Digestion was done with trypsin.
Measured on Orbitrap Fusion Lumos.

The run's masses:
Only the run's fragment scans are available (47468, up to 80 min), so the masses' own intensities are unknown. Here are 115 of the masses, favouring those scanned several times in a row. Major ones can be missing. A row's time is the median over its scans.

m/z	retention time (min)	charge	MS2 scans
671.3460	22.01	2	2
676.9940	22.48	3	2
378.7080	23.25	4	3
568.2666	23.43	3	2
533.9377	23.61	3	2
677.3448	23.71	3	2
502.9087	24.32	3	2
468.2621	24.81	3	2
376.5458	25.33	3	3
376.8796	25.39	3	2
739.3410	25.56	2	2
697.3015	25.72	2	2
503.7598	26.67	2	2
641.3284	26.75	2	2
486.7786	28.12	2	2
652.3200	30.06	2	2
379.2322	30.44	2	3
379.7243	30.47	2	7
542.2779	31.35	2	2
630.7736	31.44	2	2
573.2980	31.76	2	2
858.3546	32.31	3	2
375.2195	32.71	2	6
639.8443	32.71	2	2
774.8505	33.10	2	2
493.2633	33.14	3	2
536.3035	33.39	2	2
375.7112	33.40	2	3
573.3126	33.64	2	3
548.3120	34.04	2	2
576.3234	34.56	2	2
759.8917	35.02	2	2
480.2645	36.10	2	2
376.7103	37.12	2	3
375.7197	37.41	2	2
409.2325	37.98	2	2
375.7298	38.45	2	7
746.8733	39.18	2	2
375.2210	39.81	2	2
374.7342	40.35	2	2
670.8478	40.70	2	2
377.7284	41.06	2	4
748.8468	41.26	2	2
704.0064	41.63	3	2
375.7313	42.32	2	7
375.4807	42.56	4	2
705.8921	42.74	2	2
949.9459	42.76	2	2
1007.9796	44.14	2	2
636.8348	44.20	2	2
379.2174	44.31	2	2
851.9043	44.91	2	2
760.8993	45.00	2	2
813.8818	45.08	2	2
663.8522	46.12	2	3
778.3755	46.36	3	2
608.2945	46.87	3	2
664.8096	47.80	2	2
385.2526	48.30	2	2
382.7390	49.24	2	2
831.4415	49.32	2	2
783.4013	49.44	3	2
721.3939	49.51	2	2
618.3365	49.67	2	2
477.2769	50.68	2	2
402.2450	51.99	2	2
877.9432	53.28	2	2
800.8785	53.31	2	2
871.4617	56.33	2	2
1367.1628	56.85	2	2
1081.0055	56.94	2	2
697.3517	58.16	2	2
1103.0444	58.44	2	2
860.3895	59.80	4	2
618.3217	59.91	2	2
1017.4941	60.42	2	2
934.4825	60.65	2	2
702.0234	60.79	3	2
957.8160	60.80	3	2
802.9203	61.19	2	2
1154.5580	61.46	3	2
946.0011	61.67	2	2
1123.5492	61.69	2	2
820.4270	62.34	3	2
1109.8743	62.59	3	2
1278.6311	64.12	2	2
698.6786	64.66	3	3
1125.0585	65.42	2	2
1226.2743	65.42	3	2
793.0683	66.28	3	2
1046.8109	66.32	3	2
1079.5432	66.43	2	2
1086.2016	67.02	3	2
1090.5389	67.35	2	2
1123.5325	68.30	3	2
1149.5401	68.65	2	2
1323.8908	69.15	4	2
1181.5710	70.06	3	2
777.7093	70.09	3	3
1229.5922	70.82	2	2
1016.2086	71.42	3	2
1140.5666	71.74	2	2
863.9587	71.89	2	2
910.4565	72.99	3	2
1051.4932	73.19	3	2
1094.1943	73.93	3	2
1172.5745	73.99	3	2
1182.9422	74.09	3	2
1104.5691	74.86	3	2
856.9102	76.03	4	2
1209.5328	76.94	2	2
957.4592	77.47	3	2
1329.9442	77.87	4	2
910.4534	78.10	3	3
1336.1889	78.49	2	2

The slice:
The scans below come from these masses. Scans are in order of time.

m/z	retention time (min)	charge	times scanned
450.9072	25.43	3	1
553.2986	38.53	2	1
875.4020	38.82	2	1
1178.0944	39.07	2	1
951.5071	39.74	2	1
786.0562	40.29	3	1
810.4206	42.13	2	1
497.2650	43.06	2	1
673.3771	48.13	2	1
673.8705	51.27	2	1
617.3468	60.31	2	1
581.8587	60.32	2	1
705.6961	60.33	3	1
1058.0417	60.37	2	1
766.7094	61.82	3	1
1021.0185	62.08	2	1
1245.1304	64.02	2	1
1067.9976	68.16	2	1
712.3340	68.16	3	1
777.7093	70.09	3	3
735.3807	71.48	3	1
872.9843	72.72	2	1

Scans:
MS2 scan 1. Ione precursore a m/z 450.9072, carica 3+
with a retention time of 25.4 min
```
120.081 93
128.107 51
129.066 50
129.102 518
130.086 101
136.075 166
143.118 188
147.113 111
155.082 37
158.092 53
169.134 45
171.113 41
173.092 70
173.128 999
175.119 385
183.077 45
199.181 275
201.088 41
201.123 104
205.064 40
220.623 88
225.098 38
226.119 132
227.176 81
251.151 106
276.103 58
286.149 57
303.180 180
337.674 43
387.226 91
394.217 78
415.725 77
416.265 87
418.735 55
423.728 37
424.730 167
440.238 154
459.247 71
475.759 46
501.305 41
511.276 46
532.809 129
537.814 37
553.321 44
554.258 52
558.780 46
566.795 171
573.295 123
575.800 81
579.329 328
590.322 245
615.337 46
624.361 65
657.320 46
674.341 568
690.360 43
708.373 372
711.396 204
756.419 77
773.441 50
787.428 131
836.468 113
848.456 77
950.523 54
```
Likeliest peptide: SIEANKEYLQR
Estimated confidence: very high
Fragment ions: immonium Y 136.075 | y1-NH3 158.092 | EA-CO internal 173.092 | a2 173.128 | y1 175.119 | EA-H2O internal 183.077 | EA internal 201.088 | b2 201.123 | y2-NH3 286.149 | y2 303.180 | y3 416.265 | y6++ 418.735 | y7++ 475.759 | y8++ 511.276 | y9-H2O++ 566.795 | y9++ 575.800 | y4 579.329 | y5-H2O 690.360 | y5 708.373 | y6 836.468

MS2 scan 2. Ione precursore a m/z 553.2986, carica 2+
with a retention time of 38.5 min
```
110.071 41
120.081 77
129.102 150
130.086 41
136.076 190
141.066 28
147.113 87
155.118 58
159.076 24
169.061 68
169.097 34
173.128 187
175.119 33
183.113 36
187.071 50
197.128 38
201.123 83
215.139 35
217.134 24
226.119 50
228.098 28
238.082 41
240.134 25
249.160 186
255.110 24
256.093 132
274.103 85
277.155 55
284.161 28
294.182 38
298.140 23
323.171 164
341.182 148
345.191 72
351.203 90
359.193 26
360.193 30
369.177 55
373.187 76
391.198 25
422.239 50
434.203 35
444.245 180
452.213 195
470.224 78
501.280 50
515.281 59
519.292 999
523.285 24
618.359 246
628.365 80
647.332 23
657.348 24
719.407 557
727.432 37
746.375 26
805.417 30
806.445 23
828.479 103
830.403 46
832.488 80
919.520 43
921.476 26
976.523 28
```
Likeliest peptide: EGSITVPAGFK
Estimated confidence: very high
Fragment ions: immonium F 120.081 | y1-H2O 129.102 | y1-NH3 130.086 | y1 147.113 | a2 159.076 | b2-H2O 169.061 | PA internal 169.097 | SI-CO internal 173.128 | SI-H2O internal 183.113 | b2 187.071 | VP internal 197.128 | SI internal 201.123 | IT internal 215.139 | PAG internal 226.119 | b3-H2O 256.093 | b3 274.103 | y2-NH3 277.155 | y2 294.182 | y3 351.203 | GSIT internal 359.193 | b4-H2O 369.177 | PAGF internal 373.187 | y4 422.239 | b5-H2O 470.224 | y5 519.292 | y6 618.359 | y7 719.407 | y8 832.488 | y9 919.520

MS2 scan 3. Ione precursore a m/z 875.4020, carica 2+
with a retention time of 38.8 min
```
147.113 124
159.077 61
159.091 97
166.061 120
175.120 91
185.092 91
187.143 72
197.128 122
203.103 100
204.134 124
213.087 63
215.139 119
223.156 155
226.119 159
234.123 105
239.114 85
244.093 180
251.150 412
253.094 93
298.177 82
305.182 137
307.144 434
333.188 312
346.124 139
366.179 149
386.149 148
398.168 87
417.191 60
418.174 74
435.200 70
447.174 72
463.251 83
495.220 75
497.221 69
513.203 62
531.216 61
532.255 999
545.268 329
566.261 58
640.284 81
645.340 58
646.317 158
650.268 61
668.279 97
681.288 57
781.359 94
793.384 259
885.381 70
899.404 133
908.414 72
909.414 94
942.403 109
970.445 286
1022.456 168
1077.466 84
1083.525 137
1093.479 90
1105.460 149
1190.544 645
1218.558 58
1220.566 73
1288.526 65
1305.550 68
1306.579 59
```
Likeliest peptide: ITTEDPANN[Deamidated]FTPDTGR
Estimated confidence: high
Fragment ions: y1 175.120 | a2 187.143 | b2-H2O 197.128 | b2 215.139 | b3-H2O 298.177 | y3 333.188 | TED internal 346.124 | DPAN internal 398.168 | TTED internal 447.174 | y5 545.268 | y6 646.317 | y7 793.384 | y8 908.414 | y9 1022.456 | y11 1190.544

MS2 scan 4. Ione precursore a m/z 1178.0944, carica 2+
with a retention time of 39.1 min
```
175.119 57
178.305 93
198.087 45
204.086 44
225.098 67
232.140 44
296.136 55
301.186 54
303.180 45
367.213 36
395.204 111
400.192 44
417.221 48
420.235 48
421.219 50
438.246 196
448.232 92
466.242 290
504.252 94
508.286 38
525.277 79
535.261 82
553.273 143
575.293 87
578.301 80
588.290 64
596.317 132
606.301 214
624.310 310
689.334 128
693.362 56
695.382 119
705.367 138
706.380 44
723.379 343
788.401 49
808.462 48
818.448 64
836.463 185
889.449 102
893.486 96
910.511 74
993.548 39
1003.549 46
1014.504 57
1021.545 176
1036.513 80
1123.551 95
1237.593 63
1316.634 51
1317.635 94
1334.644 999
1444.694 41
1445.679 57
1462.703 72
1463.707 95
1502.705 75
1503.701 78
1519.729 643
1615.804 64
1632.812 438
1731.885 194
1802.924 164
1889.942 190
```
Likeliest peptide: GTGLHSAVLGQPNSFTVNASNAGR
Estimated confidence: very high
Fragment ions: y1 175.119 | b3-H2O 198.087 | HS internal 225.098 | y2 232.140 | HSA internal 296.136 | y3 303.180 | GLHS internal 395.204 | y4-NH3 400.192 | y4 417.221 | a5 438.246 | b5-H2O 448.232 | b5 466.242 | y5 504.252 | a6 525.277 | b6-H2O 535.261 | b6 553.273 | y6 575.293 | a7 596.317 | b7-H2O 606.301 | b7 624.310 | y7 689.334 | a8 695.382 | b8-H2O 705.367 | b8 723.379 | y8 788.401 | b9-H2O 818.448 | b9 836.463 | y9 889.449 | b10 893.486 | a11 993.548 | b11 1021.545 | y10 1036.513 | y11 1123.551 | y12 1237.593 | y13-H2O 1316.634 | y13 1334.644 | y14-H2O 1444.694 | y14-NH3 1445.679 | y14 1462.703 | y14 13C 1463.707 | y15-NH3 1502.705 | y15-NH3 13C 1503.701 | y15 1519.729 | y16 1632.812 | y17 1731.885 | y18 1802.924 | y19 1889.942

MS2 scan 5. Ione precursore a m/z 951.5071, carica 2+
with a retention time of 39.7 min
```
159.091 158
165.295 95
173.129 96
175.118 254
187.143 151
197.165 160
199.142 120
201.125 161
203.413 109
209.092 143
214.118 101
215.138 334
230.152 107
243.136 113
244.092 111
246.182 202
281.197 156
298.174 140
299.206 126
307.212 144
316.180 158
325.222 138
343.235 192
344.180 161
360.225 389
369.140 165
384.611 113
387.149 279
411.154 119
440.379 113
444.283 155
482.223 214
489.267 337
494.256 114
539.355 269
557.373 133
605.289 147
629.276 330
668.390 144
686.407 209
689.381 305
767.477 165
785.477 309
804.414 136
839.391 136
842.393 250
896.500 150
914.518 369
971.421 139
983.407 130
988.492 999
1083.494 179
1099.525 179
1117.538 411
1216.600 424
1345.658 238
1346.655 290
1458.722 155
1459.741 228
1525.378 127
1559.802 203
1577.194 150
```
Likeliest peptide: KTITLEVEPSDSIENVK
Estimated confidence: very high
Fragment ions: SI-CO internal 173.129 | TI-CO internal 187.143 | SI internal 201.125 | NV internal 214.118 | TI internal 215.138 | b2 230.152 | LE internal 243.136 | EN internal 244.092 | y2 246.182 | b3-H2O 325.222 | b3 343.235 | TLE internal 344.180 | y3 360.225 | PSDS internal 387.149 | b4 444.283 | y4 489.267 | b5-H2O 539.355 | b5 557.373 | PSDSIE internal 629.276 | b6-H2O 668.390 | b6 686.407 | y6 689.381 | b7-H2O 767.477 | b7 785.477 | y7 804.414 | b8-H2O 896.500 | b8 914.518 | y9 988.492 | y10-H2O 1099.525 | y10 1117.538 | y11 1216.600 | y12 1345.658 | y12 13C 1346.655 | y13 1458.722 | y14 1559.802

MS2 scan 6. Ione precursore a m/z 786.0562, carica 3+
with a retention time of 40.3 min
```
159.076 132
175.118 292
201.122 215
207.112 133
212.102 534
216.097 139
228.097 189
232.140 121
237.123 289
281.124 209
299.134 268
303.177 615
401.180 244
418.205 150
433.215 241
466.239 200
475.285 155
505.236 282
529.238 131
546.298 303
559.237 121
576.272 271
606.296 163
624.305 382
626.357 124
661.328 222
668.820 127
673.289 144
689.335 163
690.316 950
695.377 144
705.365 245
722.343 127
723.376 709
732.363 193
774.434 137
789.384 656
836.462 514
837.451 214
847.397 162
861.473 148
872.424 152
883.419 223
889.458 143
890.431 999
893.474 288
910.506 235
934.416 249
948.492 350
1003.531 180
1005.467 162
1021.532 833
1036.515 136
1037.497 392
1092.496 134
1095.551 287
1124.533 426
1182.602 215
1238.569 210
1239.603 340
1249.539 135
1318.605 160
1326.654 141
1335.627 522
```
Compared with scan 4, this peptide measures about 0.97 Da heavier. The peaks in common include that scan's b7, b8, b9, b10, b11, y1, y2 and y3. Shifted by that mass: that scan's y5 to 505.236, y6 to 576.272, y7 to 690.316, y8 to 789.384, y9 to 890.431.
Likeliest peptide: GTGLHSAVLGQPNSFTVNASN[Deamidated]AGR
Estimated confidence: very high
Fragment ions: b2 159.076 | y1 175.118 | TV internal 201.122 | PN internal 212.102 | b3 216.097 | y2 232.140 | PNS-H2O internal 281.124 | PNS internal 299.134 | y3 303.177 | y4-NH3 401.180 | y4 418.205 | b5 466.239 | y5 505.236 | y6 576.272 | b7-H2O 606.296 | b7 624.305 | y7-NH3 673.289 | y7 690.316 | a8 695.377 | b8-H2O 705.365 | b8 723.376 | y8 789.384 | b9 836.462 | y9-H2O 872.424 | y9 890.431 | b10 893.474 | b11-H2O 1003.531 | b11 1021.532 | y10 1037.497 | y11 1124.533 | y12 1238.569 | y13-NH3 1318.605 | y13 1335.627

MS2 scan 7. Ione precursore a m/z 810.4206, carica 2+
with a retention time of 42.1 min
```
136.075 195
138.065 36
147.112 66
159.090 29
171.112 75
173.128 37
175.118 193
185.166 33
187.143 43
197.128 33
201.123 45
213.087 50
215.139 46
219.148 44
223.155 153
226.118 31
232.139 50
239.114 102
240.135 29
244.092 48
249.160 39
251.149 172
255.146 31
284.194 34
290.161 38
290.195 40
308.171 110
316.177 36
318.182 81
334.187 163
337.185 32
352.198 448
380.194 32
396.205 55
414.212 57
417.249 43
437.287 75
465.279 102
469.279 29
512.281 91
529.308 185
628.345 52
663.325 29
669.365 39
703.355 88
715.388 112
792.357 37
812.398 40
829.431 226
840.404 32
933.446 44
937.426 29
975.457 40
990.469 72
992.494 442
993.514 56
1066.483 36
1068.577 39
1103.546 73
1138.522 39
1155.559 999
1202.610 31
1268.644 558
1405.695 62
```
Likeliest peptide: LTHLYYNWPGTVR
Estimated confidence: very high
Fragment ions: immonium Y 136.075 | immonium W 159.090 | TV-CO internal 173.128 | y1 175.118 | a2 187.143 | b2-H2O 197.128 | TV internal 201.123 | b2 215.139 | HL-CO internal 223.155 | TH internal 239.114 | HL internal 251.149 | b3-H2O 334.187 | b3 352.198 | b6++ 396.205 | HLY internal 414.212 | a4 437.287 | b4 465.279 | y5-NH3 512.281 | y5 529.308 | b5 628.345 | y11++ 703.355 | y6 715.388 | y7-NH3 812.398 | y7 829.431 | y8 992.494 | y9-NH3 1138.522 | y9 1155.559 | y10 1268.644 | y11 1405.695

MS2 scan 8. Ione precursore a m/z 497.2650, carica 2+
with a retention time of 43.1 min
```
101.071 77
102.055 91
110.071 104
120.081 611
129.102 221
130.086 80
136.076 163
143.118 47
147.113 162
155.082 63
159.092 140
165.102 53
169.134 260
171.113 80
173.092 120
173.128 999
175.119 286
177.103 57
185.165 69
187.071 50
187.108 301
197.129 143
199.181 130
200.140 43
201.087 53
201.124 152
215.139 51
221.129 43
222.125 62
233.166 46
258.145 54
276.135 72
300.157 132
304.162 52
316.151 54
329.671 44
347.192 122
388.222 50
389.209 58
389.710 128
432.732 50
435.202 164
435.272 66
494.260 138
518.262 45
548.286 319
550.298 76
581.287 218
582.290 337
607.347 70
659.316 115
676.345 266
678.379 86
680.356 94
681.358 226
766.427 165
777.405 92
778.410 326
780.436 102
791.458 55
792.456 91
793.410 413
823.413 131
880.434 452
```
Likeliest peptide: LGFQIMER
Estimated confidence: very high
Fragment ions: immonium Q 101.071 | immonium E 102.055 | immonium F 120.081 | a2 143.118 | b2 171.113 | y1 175.119 | y2 304.162 | y5-H2O++ 329.671 | y3 435.202 | y4 548.286 | y5-NH3 659.316 | y5 676.345 | y6 823.413 | y7 880.434

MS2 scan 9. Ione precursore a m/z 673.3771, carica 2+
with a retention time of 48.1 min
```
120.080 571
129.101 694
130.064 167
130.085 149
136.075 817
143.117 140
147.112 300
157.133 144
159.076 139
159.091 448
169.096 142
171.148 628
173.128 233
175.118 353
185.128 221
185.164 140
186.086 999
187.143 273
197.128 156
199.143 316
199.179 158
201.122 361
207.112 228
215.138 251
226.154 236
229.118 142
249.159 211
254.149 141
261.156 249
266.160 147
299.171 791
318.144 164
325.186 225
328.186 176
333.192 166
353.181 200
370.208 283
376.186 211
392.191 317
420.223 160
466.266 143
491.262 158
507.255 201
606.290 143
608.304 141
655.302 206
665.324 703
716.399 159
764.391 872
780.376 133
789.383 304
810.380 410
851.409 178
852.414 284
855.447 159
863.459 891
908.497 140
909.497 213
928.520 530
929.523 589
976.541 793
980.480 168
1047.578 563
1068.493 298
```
Likeliest peptide: ANLALVVGTSSWK
Estimated confidence: very high
Fragment ions: y1-H2O 129.101 | y1-NH3 130.085 | y1 147.112 | immonium W 159.091 | b2 186.086 | b3 299.171 | y2 333.192 | b4-NH3 353.181 | b4 370.208 | y3 420.223 | b5-NH3 466.266 | y4 507.255 | y5 608.304 | y6 665.324 | y7 764.391 | y8 863.459 | b10-NH3 909.497 | y9 976.541 | y10 1047.578

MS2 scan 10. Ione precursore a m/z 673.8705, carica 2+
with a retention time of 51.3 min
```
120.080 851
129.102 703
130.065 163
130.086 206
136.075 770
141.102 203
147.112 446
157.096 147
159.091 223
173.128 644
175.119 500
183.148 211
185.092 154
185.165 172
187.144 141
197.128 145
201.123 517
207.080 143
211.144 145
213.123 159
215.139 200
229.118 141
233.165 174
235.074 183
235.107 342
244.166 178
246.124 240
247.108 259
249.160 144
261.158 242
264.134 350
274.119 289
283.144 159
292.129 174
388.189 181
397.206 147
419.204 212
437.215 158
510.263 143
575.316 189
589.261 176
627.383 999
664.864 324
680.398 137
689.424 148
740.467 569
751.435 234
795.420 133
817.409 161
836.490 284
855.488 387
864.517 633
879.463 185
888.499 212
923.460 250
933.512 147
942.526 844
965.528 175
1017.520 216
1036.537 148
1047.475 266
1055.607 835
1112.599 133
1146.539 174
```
Likeliest peptide: QYLSDIPLIER
Estimated confidence: very high
Fragment ions: immonium Y 136.075 | y1 175.119 | a2 264.134 | b2-H2O 274.119 | b2 292.129 | b3-NH3 388.189 | b5-H2O 589.261 | y5 627.383 | parent-H2O++ 664.864 | y6 740.467 | b7 817.409 | y7 855.488 | y8 942.526 | y9 1055.607

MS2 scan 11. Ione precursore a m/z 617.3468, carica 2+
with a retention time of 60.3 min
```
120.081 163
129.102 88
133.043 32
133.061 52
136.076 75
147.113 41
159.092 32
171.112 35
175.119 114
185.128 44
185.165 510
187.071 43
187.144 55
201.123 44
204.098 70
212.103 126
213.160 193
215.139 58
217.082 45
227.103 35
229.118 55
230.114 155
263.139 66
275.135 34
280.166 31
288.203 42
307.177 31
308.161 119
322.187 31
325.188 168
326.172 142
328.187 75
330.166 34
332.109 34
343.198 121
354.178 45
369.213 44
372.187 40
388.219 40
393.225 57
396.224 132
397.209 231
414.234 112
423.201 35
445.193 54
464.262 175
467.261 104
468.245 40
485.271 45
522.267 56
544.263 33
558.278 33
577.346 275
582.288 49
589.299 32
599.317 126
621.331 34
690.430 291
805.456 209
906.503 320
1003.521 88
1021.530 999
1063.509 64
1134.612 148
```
Likeliest peptide: none found

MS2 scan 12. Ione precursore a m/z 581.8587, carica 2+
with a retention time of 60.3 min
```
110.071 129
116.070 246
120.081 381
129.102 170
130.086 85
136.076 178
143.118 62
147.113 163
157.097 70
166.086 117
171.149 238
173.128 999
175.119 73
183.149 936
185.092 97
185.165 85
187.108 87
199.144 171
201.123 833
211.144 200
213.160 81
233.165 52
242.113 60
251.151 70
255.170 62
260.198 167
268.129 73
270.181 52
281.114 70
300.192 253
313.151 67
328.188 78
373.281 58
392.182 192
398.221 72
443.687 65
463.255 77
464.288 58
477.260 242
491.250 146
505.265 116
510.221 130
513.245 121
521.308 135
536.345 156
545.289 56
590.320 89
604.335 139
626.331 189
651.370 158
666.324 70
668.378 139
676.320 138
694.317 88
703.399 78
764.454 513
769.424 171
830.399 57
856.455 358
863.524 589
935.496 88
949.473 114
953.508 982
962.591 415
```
Likeliest peptide: SLVVLDYIIK
Estimated confidence: very high
Fragment ions: y1-H2O 129.102 | y1-NH3 130.086 | immonium Y 136.076 | y1 147.113 | a2 173.128 | b2 201.123 | y2 260.198 | b3 300.192 | VLD internal 328.188 | y3 373.281 | LDY internal 392.182 | VLDY internal 491.250 | LDYI internal 505.265 | y4 536.345 | y5 651.370 | y6 764.454 | y7 863.524 | y8 962.591

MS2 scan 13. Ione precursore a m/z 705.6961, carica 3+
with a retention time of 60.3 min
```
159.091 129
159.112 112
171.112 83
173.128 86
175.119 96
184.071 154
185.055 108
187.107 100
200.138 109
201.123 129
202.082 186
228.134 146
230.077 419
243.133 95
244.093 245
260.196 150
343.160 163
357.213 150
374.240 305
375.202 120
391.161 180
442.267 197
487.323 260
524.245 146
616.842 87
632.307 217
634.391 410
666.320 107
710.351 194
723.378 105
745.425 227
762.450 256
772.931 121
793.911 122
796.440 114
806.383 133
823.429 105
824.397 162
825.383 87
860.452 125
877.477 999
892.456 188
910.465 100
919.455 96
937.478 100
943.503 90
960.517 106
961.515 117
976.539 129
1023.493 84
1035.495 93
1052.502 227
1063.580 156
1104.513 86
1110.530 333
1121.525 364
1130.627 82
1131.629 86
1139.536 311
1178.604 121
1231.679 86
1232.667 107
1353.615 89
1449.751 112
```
Likeliest peptide: NDLSVHGTLDSVDQFLNIK
Estimated confidence: very high
Fragment ions: SV-CO internal 159.112 | LS-CO internal 173.128 | SV internal 187.107 | LN-CO internal 200.138 | LS internal 201.123 | a2 202.082 | LN internal 228.134 | b2 230.077 | DQ internal 244.093 | y2 260.196 | b3 343.160 | y3-NH3 357.213 | y3 374.240 | FLN internal 375.202 | DQF internal 391.161 | y4 487.323 | y5 634.391 | b6 666.320 | y6-NH3 745.425 | y6 762.450 | y14++ 793.911 | b8-H2O 806.383 | b8 824.397 | y7-NH3 860.452 | y7 877.477 | b9-H2O 919.455 | b9 937.478 | y17++ 943.503 | y8 976.539 | b10 1052.502 | y9 1063.580 | b11-H2O 1121.525 | b11 1139.536 | y10 1178.604 | b13 1353.615 | y13 1449.751

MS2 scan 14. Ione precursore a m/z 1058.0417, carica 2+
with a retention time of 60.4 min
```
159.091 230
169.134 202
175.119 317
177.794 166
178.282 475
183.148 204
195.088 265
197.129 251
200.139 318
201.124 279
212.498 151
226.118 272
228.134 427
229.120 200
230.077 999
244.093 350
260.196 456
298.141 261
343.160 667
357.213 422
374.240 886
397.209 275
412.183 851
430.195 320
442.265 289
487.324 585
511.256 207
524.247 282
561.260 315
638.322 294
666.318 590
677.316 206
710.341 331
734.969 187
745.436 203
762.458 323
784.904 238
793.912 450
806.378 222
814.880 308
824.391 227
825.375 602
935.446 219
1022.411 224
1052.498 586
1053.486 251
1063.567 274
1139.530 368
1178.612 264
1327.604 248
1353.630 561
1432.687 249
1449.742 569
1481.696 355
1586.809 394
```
Same neutral mass as scan 13, in a different charge state and at about the same time. The peaks in common include that scan's y2, y3, y4, y6, y9, y10, y13 and y14++.
Likeliest peptide: NDLSVHGTLDSVDQFLNIK
Estimated confidence: very high
Fragment ions: HG internal 195.088 | LN-CO internal 200.139 | LS internal 201.124 | LN internal 228.134 | DL internal 229.120 | b2 230.077 | DQ internal 244.093 | y2 260.196 | b3 343.160 | y3-NH3 357.213 | y3 374.240 | b4-H2O 412.183 | b4 430.195 | y4 487.324 | b5-H2O 511.256 | b11-H2O++ 561.260 | a6 638.322 | b6 666.318 | b13++ 677.316 | y6-NH3 745.436 | y6 762.458 | y14-H2O++ 784.904 | y14++ 793.912 | b8-H2O 806.378 | b15++ 814.880 | b8 824.391 | b10 1052.498 | y9 1063.567 | b11 1139.530 | y10 1178.612 | b13 1353.630 | y13 1449.742 | b14 1481.696 | y14 1586.809

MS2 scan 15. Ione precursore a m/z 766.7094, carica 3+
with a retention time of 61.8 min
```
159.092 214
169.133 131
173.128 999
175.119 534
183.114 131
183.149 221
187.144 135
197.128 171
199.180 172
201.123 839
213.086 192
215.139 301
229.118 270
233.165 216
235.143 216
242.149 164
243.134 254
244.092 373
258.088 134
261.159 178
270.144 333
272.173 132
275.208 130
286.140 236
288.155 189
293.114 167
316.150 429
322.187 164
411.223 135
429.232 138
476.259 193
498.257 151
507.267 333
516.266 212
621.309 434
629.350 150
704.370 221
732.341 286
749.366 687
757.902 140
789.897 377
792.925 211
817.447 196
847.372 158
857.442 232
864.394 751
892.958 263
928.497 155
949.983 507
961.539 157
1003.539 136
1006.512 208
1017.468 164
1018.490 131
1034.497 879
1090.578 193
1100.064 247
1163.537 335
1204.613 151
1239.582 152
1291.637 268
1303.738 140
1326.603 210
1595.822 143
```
Likeliest peptide: SLSLDIVDQYEGLN[Deamidated]QNGQFR picked at isotope +1
Estimated confidence: high
Fragment ions: a2 173.128 | y1 175.119 | b2-H2O 183.114 | b2 201.123 | LD internal 229.118 | DQ internal 244.092 | b3-H2O 270.144 | GLN[Deamidated] internal 286.140 | b3 288.155 | YE internal 293.114 | SLD internal 316.150 | y2 322.187 | LSLD internal 429.232 | b5-H2O 498.257 | y4 507.267 | b5 516.266 | y5 621.309 | b6 629.350 | y6-NH3 732.341 | y6 749.366 | y7-NH3 847.372 | y7 864.394 | y9-NH3 1017.468 | y9 1034.497 | y10 1163.537 | y11 1326.603

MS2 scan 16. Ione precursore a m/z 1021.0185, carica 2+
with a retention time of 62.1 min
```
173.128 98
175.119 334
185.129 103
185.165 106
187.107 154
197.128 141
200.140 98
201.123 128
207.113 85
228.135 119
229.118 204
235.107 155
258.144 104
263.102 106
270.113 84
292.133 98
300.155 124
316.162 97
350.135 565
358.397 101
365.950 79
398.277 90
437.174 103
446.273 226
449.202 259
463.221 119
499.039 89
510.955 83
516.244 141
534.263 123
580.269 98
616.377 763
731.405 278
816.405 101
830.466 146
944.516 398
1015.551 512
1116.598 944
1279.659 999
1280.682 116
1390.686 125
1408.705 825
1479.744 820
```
Likeliest peptide: VSFDLAEYTANVDAVGTLR
Estimated confidence: very high
Fragment ions: y1 175.119 | LA internal 185.129 | b2 187.107 | DL-CO internal 201.123 | SF-CO internal 207.113 | AVG internal 228.135 | DL internal 229.118 | SF internal 235.107 | VGT internal 258.144 | FD internal 263.102 | DLA internal 300.155 | b3-H2O 316.162 | SFD internal 350.135 | y4 446.273 | b4 449.202 | SFDL internal 463.221 | y6 616.377 | y7 731.405 | y8 830.466 | y9 944.516 | y10 1015.551 | y11 1116.598 | y12 1279.659 | y13-H2O 1390.686 | y13 1408.705 | y14 1479.744

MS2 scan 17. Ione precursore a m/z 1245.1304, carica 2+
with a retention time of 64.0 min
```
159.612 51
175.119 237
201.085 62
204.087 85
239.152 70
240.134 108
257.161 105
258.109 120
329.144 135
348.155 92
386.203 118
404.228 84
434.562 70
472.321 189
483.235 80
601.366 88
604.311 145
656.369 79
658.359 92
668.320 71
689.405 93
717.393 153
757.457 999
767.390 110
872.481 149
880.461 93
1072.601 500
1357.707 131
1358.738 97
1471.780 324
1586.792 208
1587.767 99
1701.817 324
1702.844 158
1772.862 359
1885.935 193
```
Likeliest peptide: KQEAFLADDNLGDSLDGVEALIR
Estimated confidence: very high
Fragment ions: y1 175.119 | EA internal 201.085 | b2-H2O 239.152 | b2-NH3 240.134 | b2 257.161 | QE internal 258.109 | QEA internal 329.144 | EAF internal 348.155 | b3 386.203 | y4 472.321 | y5 601.366 | b5 604.311 | b6 717.393 | y7 757.457 | y8 872.481 | y10 1072.601 | y14 1471.780 | y15 1586.792 | y16 1701.817 | y17 1772.862 | y18 1885.935

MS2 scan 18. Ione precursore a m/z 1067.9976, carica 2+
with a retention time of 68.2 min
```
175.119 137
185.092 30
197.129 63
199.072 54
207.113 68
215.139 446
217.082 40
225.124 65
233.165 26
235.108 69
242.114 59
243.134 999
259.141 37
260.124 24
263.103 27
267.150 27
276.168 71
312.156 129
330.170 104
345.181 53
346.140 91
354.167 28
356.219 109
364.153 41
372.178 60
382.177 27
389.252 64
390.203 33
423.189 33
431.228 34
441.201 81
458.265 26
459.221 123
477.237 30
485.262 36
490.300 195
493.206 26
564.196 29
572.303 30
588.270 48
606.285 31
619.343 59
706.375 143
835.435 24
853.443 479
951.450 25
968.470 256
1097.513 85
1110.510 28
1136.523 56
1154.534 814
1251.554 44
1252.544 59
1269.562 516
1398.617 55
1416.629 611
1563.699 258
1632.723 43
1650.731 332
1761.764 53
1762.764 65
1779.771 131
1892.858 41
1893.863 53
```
Likeliest peptide: IEIESFFDGEDFSETLTR
Estimated confidence: very high
Fragment ions: y1 175.119 | ES-H2O internal 199.072 | SF-CO internal 207.113 | a2 215.139 | ES internal 217.082 | b2-H2O 225.124 | SF internal 235.108 | b2 243.134 | y2-NH3 259.141 | FD internal 263.103 | y2 276.168 | ESF-H2O internal 346.140 | EIE-H2O internal 354.167 | b3 356.219 | ESF internal 364.153 | EIE internal 372.178 | SFF internal 382.177 | y3 389.252 | IESF internal 477.237 | b4 485.262 | y4 490.300 | y5 619.343 | y6 706.375 | y7-H2O 835.435 | y7 853.443 | y8-NH3 951.450 | y8 968.470 | y9 1097.513 | y10-H2O 1136.523 | y10 1154.534 | y11-H2O 1251.554 | y11-NH3 1252.544 | y11 1269.562 | y12-H2O 1398.617 | y12 1416.629 | y13 1563.699 | y14-H2O 1632.723 | y14 1650.731 | y15-H2O 1761.764 | y15-H2O 13C 1762.764 | y15 1779.771 | y16 1892.858 | y16 13C 1893.863

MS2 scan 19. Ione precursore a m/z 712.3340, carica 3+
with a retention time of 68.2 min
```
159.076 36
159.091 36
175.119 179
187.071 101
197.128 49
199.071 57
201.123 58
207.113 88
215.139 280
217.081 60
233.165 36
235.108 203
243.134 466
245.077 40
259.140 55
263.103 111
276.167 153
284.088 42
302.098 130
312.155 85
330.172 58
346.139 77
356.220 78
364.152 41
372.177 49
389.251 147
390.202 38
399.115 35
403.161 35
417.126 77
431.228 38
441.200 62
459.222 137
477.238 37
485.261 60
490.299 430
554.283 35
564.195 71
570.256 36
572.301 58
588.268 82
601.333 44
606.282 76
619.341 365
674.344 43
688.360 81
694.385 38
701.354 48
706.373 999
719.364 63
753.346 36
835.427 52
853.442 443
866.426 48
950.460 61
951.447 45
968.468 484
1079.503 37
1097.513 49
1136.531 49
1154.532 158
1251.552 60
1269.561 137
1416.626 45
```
The same neutral mass as scan 18, in a different charge state and at about the same time. The peaks in common include that scan's y5, y6, y7, y8, y9, y10, y11 and y12.
Likeliest peptide: IEIESFFDGEDFSETLTR
Estimated confidence: very high
Fragment ions: GE-CO internal 159.076 | y1 175.119 | GE internal 187.071 | ES-H2O internal 199.071 | SF-CO internal 207.113 | a2 215.139 | ES internal 217.081 | SF internal 235.108 | b2 243.134 | ED internal 245.077 | y2-NH3 259.140 | FD internal 263.103 | y2 276.167 | DGE-H2O internal 284.088 | DGE internal 302.098 | ESF-H2O internal 346.139 | b3 356.220 | ESF internal 364.152 | EIE internal 372.177 | y3 389.251 | DGED internal 417.126 | IESF internal 477.238 | b4 485.261 | y4 490.299 | b5-H2O 554.283 | y5-H2O 601.333 | y5 619.341 | y6-H2O 688.360 | b6-H2O 701.354 | y6 706.373 | b6 719.364 | y7-H2O 835.427 | y7 853.442 | b7 866.426 | y8-H2O 950.460 | y8-NH3 951.447 | y8 968.468 | y9-H2O 1079.503 | y9 1097.513 | y10-H2O 1136.531 | y10 1154.532 | y11-H2O 1251.552 | y11 1269.561 | y12 1416.626

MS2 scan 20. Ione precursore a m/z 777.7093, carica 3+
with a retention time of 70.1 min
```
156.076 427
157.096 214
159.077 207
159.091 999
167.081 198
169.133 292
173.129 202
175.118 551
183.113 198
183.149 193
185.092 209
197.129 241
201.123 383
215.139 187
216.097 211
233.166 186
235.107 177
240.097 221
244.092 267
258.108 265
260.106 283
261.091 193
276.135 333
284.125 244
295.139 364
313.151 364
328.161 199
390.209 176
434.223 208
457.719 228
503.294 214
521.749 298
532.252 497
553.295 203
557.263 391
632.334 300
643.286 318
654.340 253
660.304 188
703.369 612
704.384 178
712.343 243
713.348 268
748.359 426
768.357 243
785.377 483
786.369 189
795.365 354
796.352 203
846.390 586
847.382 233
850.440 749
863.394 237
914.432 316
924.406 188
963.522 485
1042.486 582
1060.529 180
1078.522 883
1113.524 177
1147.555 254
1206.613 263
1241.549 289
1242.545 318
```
Likeliest peptide: VPDQLTMEQAASTLWQGFTAH
Estimated confidence: very high
Fragment ions: y1 156.076 | immonium W 159.091 | a2 169.133 | b2 197.129 | y3 328.161 | y9-H2O++ 521.749 | y5 532.252 | b5 553.295 | y6-NH3 643.286 | b6 654.340 | y6 660.304 | b7-NH3 768.357 | b7 785.377 | y7 846.390 | b8 914.432 | b9 1042.486 | y9 1060.529 | b10 1113.524 | y10 1147.555

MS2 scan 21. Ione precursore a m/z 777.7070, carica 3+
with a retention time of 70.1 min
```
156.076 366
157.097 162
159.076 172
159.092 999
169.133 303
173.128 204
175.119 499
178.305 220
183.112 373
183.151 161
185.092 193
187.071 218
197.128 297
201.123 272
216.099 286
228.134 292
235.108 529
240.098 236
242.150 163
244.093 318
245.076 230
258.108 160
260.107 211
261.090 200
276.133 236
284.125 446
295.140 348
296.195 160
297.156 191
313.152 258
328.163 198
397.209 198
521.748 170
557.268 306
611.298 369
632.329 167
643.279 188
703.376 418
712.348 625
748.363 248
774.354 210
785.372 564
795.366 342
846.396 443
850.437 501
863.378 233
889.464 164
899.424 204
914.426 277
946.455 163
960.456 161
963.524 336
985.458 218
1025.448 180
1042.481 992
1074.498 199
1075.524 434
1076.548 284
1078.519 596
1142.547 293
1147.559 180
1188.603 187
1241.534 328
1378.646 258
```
The same precursor as scan 20 and at about the same time. The peaks in common include scan 20's b2, b7, b8, b9, y1, y3, y7 and y10.
Likeliest peptide: VPDQLTMEQAASTLWQGFTAH
Estimated confidence: high
Fragment ions: y1 156.076 | immonium W 159.092 | a2 169.133 | b2 197.128 | y3 328.163 | y6-NH3 643.279 | b7 785.372 | y7 846.396 | b8 914.426 | y17++ 946.455 | b9-NH3 1025.448 | b9 1042.481 | y10 1147.559

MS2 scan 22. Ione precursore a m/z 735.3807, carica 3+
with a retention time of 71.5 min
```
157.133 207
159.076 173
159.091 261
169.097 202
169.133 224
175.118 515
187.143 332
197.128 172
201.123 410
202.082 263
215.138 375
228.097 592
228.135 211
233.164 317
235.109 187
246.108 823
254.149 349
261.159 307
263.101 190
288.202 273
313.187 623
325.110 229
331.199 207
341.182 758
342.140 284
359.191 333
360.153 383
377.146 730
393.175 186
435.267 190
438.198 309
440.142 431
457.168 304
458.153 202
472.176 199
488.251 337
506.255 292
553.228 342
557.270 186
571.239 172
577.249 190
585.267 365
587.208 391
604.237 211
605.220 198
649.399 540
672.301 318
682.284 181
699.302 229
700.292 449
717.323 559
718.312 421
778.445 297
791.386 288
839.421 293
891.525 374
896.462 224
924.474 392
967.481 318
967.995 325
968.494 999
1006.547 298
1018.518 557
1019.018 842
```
Likeliest peptide: APTSGIIEYPFDLETIIFR plus a sodium ion in place of a proton (+21.982 Da), site not determined
Estimated confidence: high
Fragment ions: b2 169.097 | y1 175.118 | y3 435.267 | y5 649.399 | y6 778.445 | b8 791.386 | y13++ 839.421 | y7 891.525 | y15++ 924.474 | y16++ 967.995 | y8 1006.547 | y17++ 1018.518 | y17++ 13C 1019.018

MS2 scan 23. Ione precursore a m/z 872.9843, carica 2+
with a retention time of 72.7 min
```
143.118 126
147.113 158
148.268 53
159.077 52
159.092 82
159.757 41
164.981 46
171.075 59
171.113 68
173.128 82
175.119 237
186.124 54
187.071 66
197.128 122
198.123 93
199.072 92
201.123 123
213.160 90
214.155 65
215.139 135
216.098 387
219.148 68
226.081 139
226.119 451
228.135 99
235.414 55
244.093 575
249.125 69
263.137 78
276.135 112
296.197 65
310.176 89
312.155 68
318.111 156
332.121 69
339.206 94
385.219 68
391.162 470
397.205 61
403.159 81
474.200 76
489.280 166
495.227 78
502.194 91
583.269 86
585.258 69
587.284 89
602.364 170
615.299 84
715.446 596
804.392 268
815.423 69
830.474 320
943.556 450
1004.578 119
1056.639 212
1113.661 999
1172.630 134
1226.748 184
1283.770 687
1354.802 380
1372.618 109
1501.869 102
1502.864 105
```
Likeliest peptide: NEFAGLGLLDILSNLR
Estimated confidence: very high
Fragment ions: GL-CO internal 143.118 | GL internal 171.113 | LS-CO internal 173.128 | y1 175.119 | LS internal 201.123 | a2 216.098 | b2-H2O 226.081 | NL internal 228.135 | b2 244.093 | FAG internal 276.135 | y3-NH3 385.219 | b3 391.162 | y4 489.280 | b5-NH3 502.194 | y5 602.364 | y6 715.446 | y7 830.474 | y8 943.556 | y9 1056.639 | y10 1113.661 | y11 1226.748 | y12 1283.770 | y13 1354.802 | y14 1501.869 | y14 13C 1502.864

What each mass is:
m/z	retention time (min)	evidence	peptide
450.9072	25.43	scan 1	SIEANKEYLQR
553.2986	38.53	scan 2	EGSITVPAGFK
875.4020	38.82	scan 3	ITTEDPANN[Deamidated]FTPDTGR
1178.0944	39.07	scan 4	GTGLHSAVLGQPNSFTVNASNAGR
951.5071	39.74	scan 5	KTITLEVEPSDSIENVK
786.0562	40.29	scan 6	GTGLHSAVLGQPNSFTVNASN[Deamidated]AGR
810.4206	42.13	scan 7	LTHLYYNWPGTVR
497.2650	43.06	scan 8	LGFQIMER
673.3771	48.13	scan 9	ANLALVVGTSSWK
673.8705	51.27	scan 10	QYLSDIPLIER
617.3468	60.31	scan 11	unlabelled
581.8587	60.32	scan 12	SLVVLDYIIK
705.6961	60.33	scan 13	NDLSVHGTLDSVDQFLNIK
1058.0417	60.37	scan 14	NDLSVHGTLDSVDQFLNIK
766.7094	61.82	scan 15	SLSLDIVDQYEGLN[Deamidated]QNGQFR picked at isotope +1
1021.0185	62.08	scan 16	VSFDLAEYTANVDAVGTLR
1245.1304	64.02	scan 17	KQEAFLADDNLGDSLDGVEALIR
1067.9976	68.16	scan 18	IEIESFFDGEDFSETLTR
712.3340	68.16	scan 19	IEIESFFDGEDFSETLTR
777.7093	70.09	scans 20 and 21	VPDQLTMEQAASTLWQGFTAH
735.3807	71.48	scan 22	APTSGIIEYPFDLETIIFR, carrying a sodium ion in place of a proton (+21.982 Da) at an undetermined site
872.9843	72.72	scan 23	NEFAGLGLLDILSNLR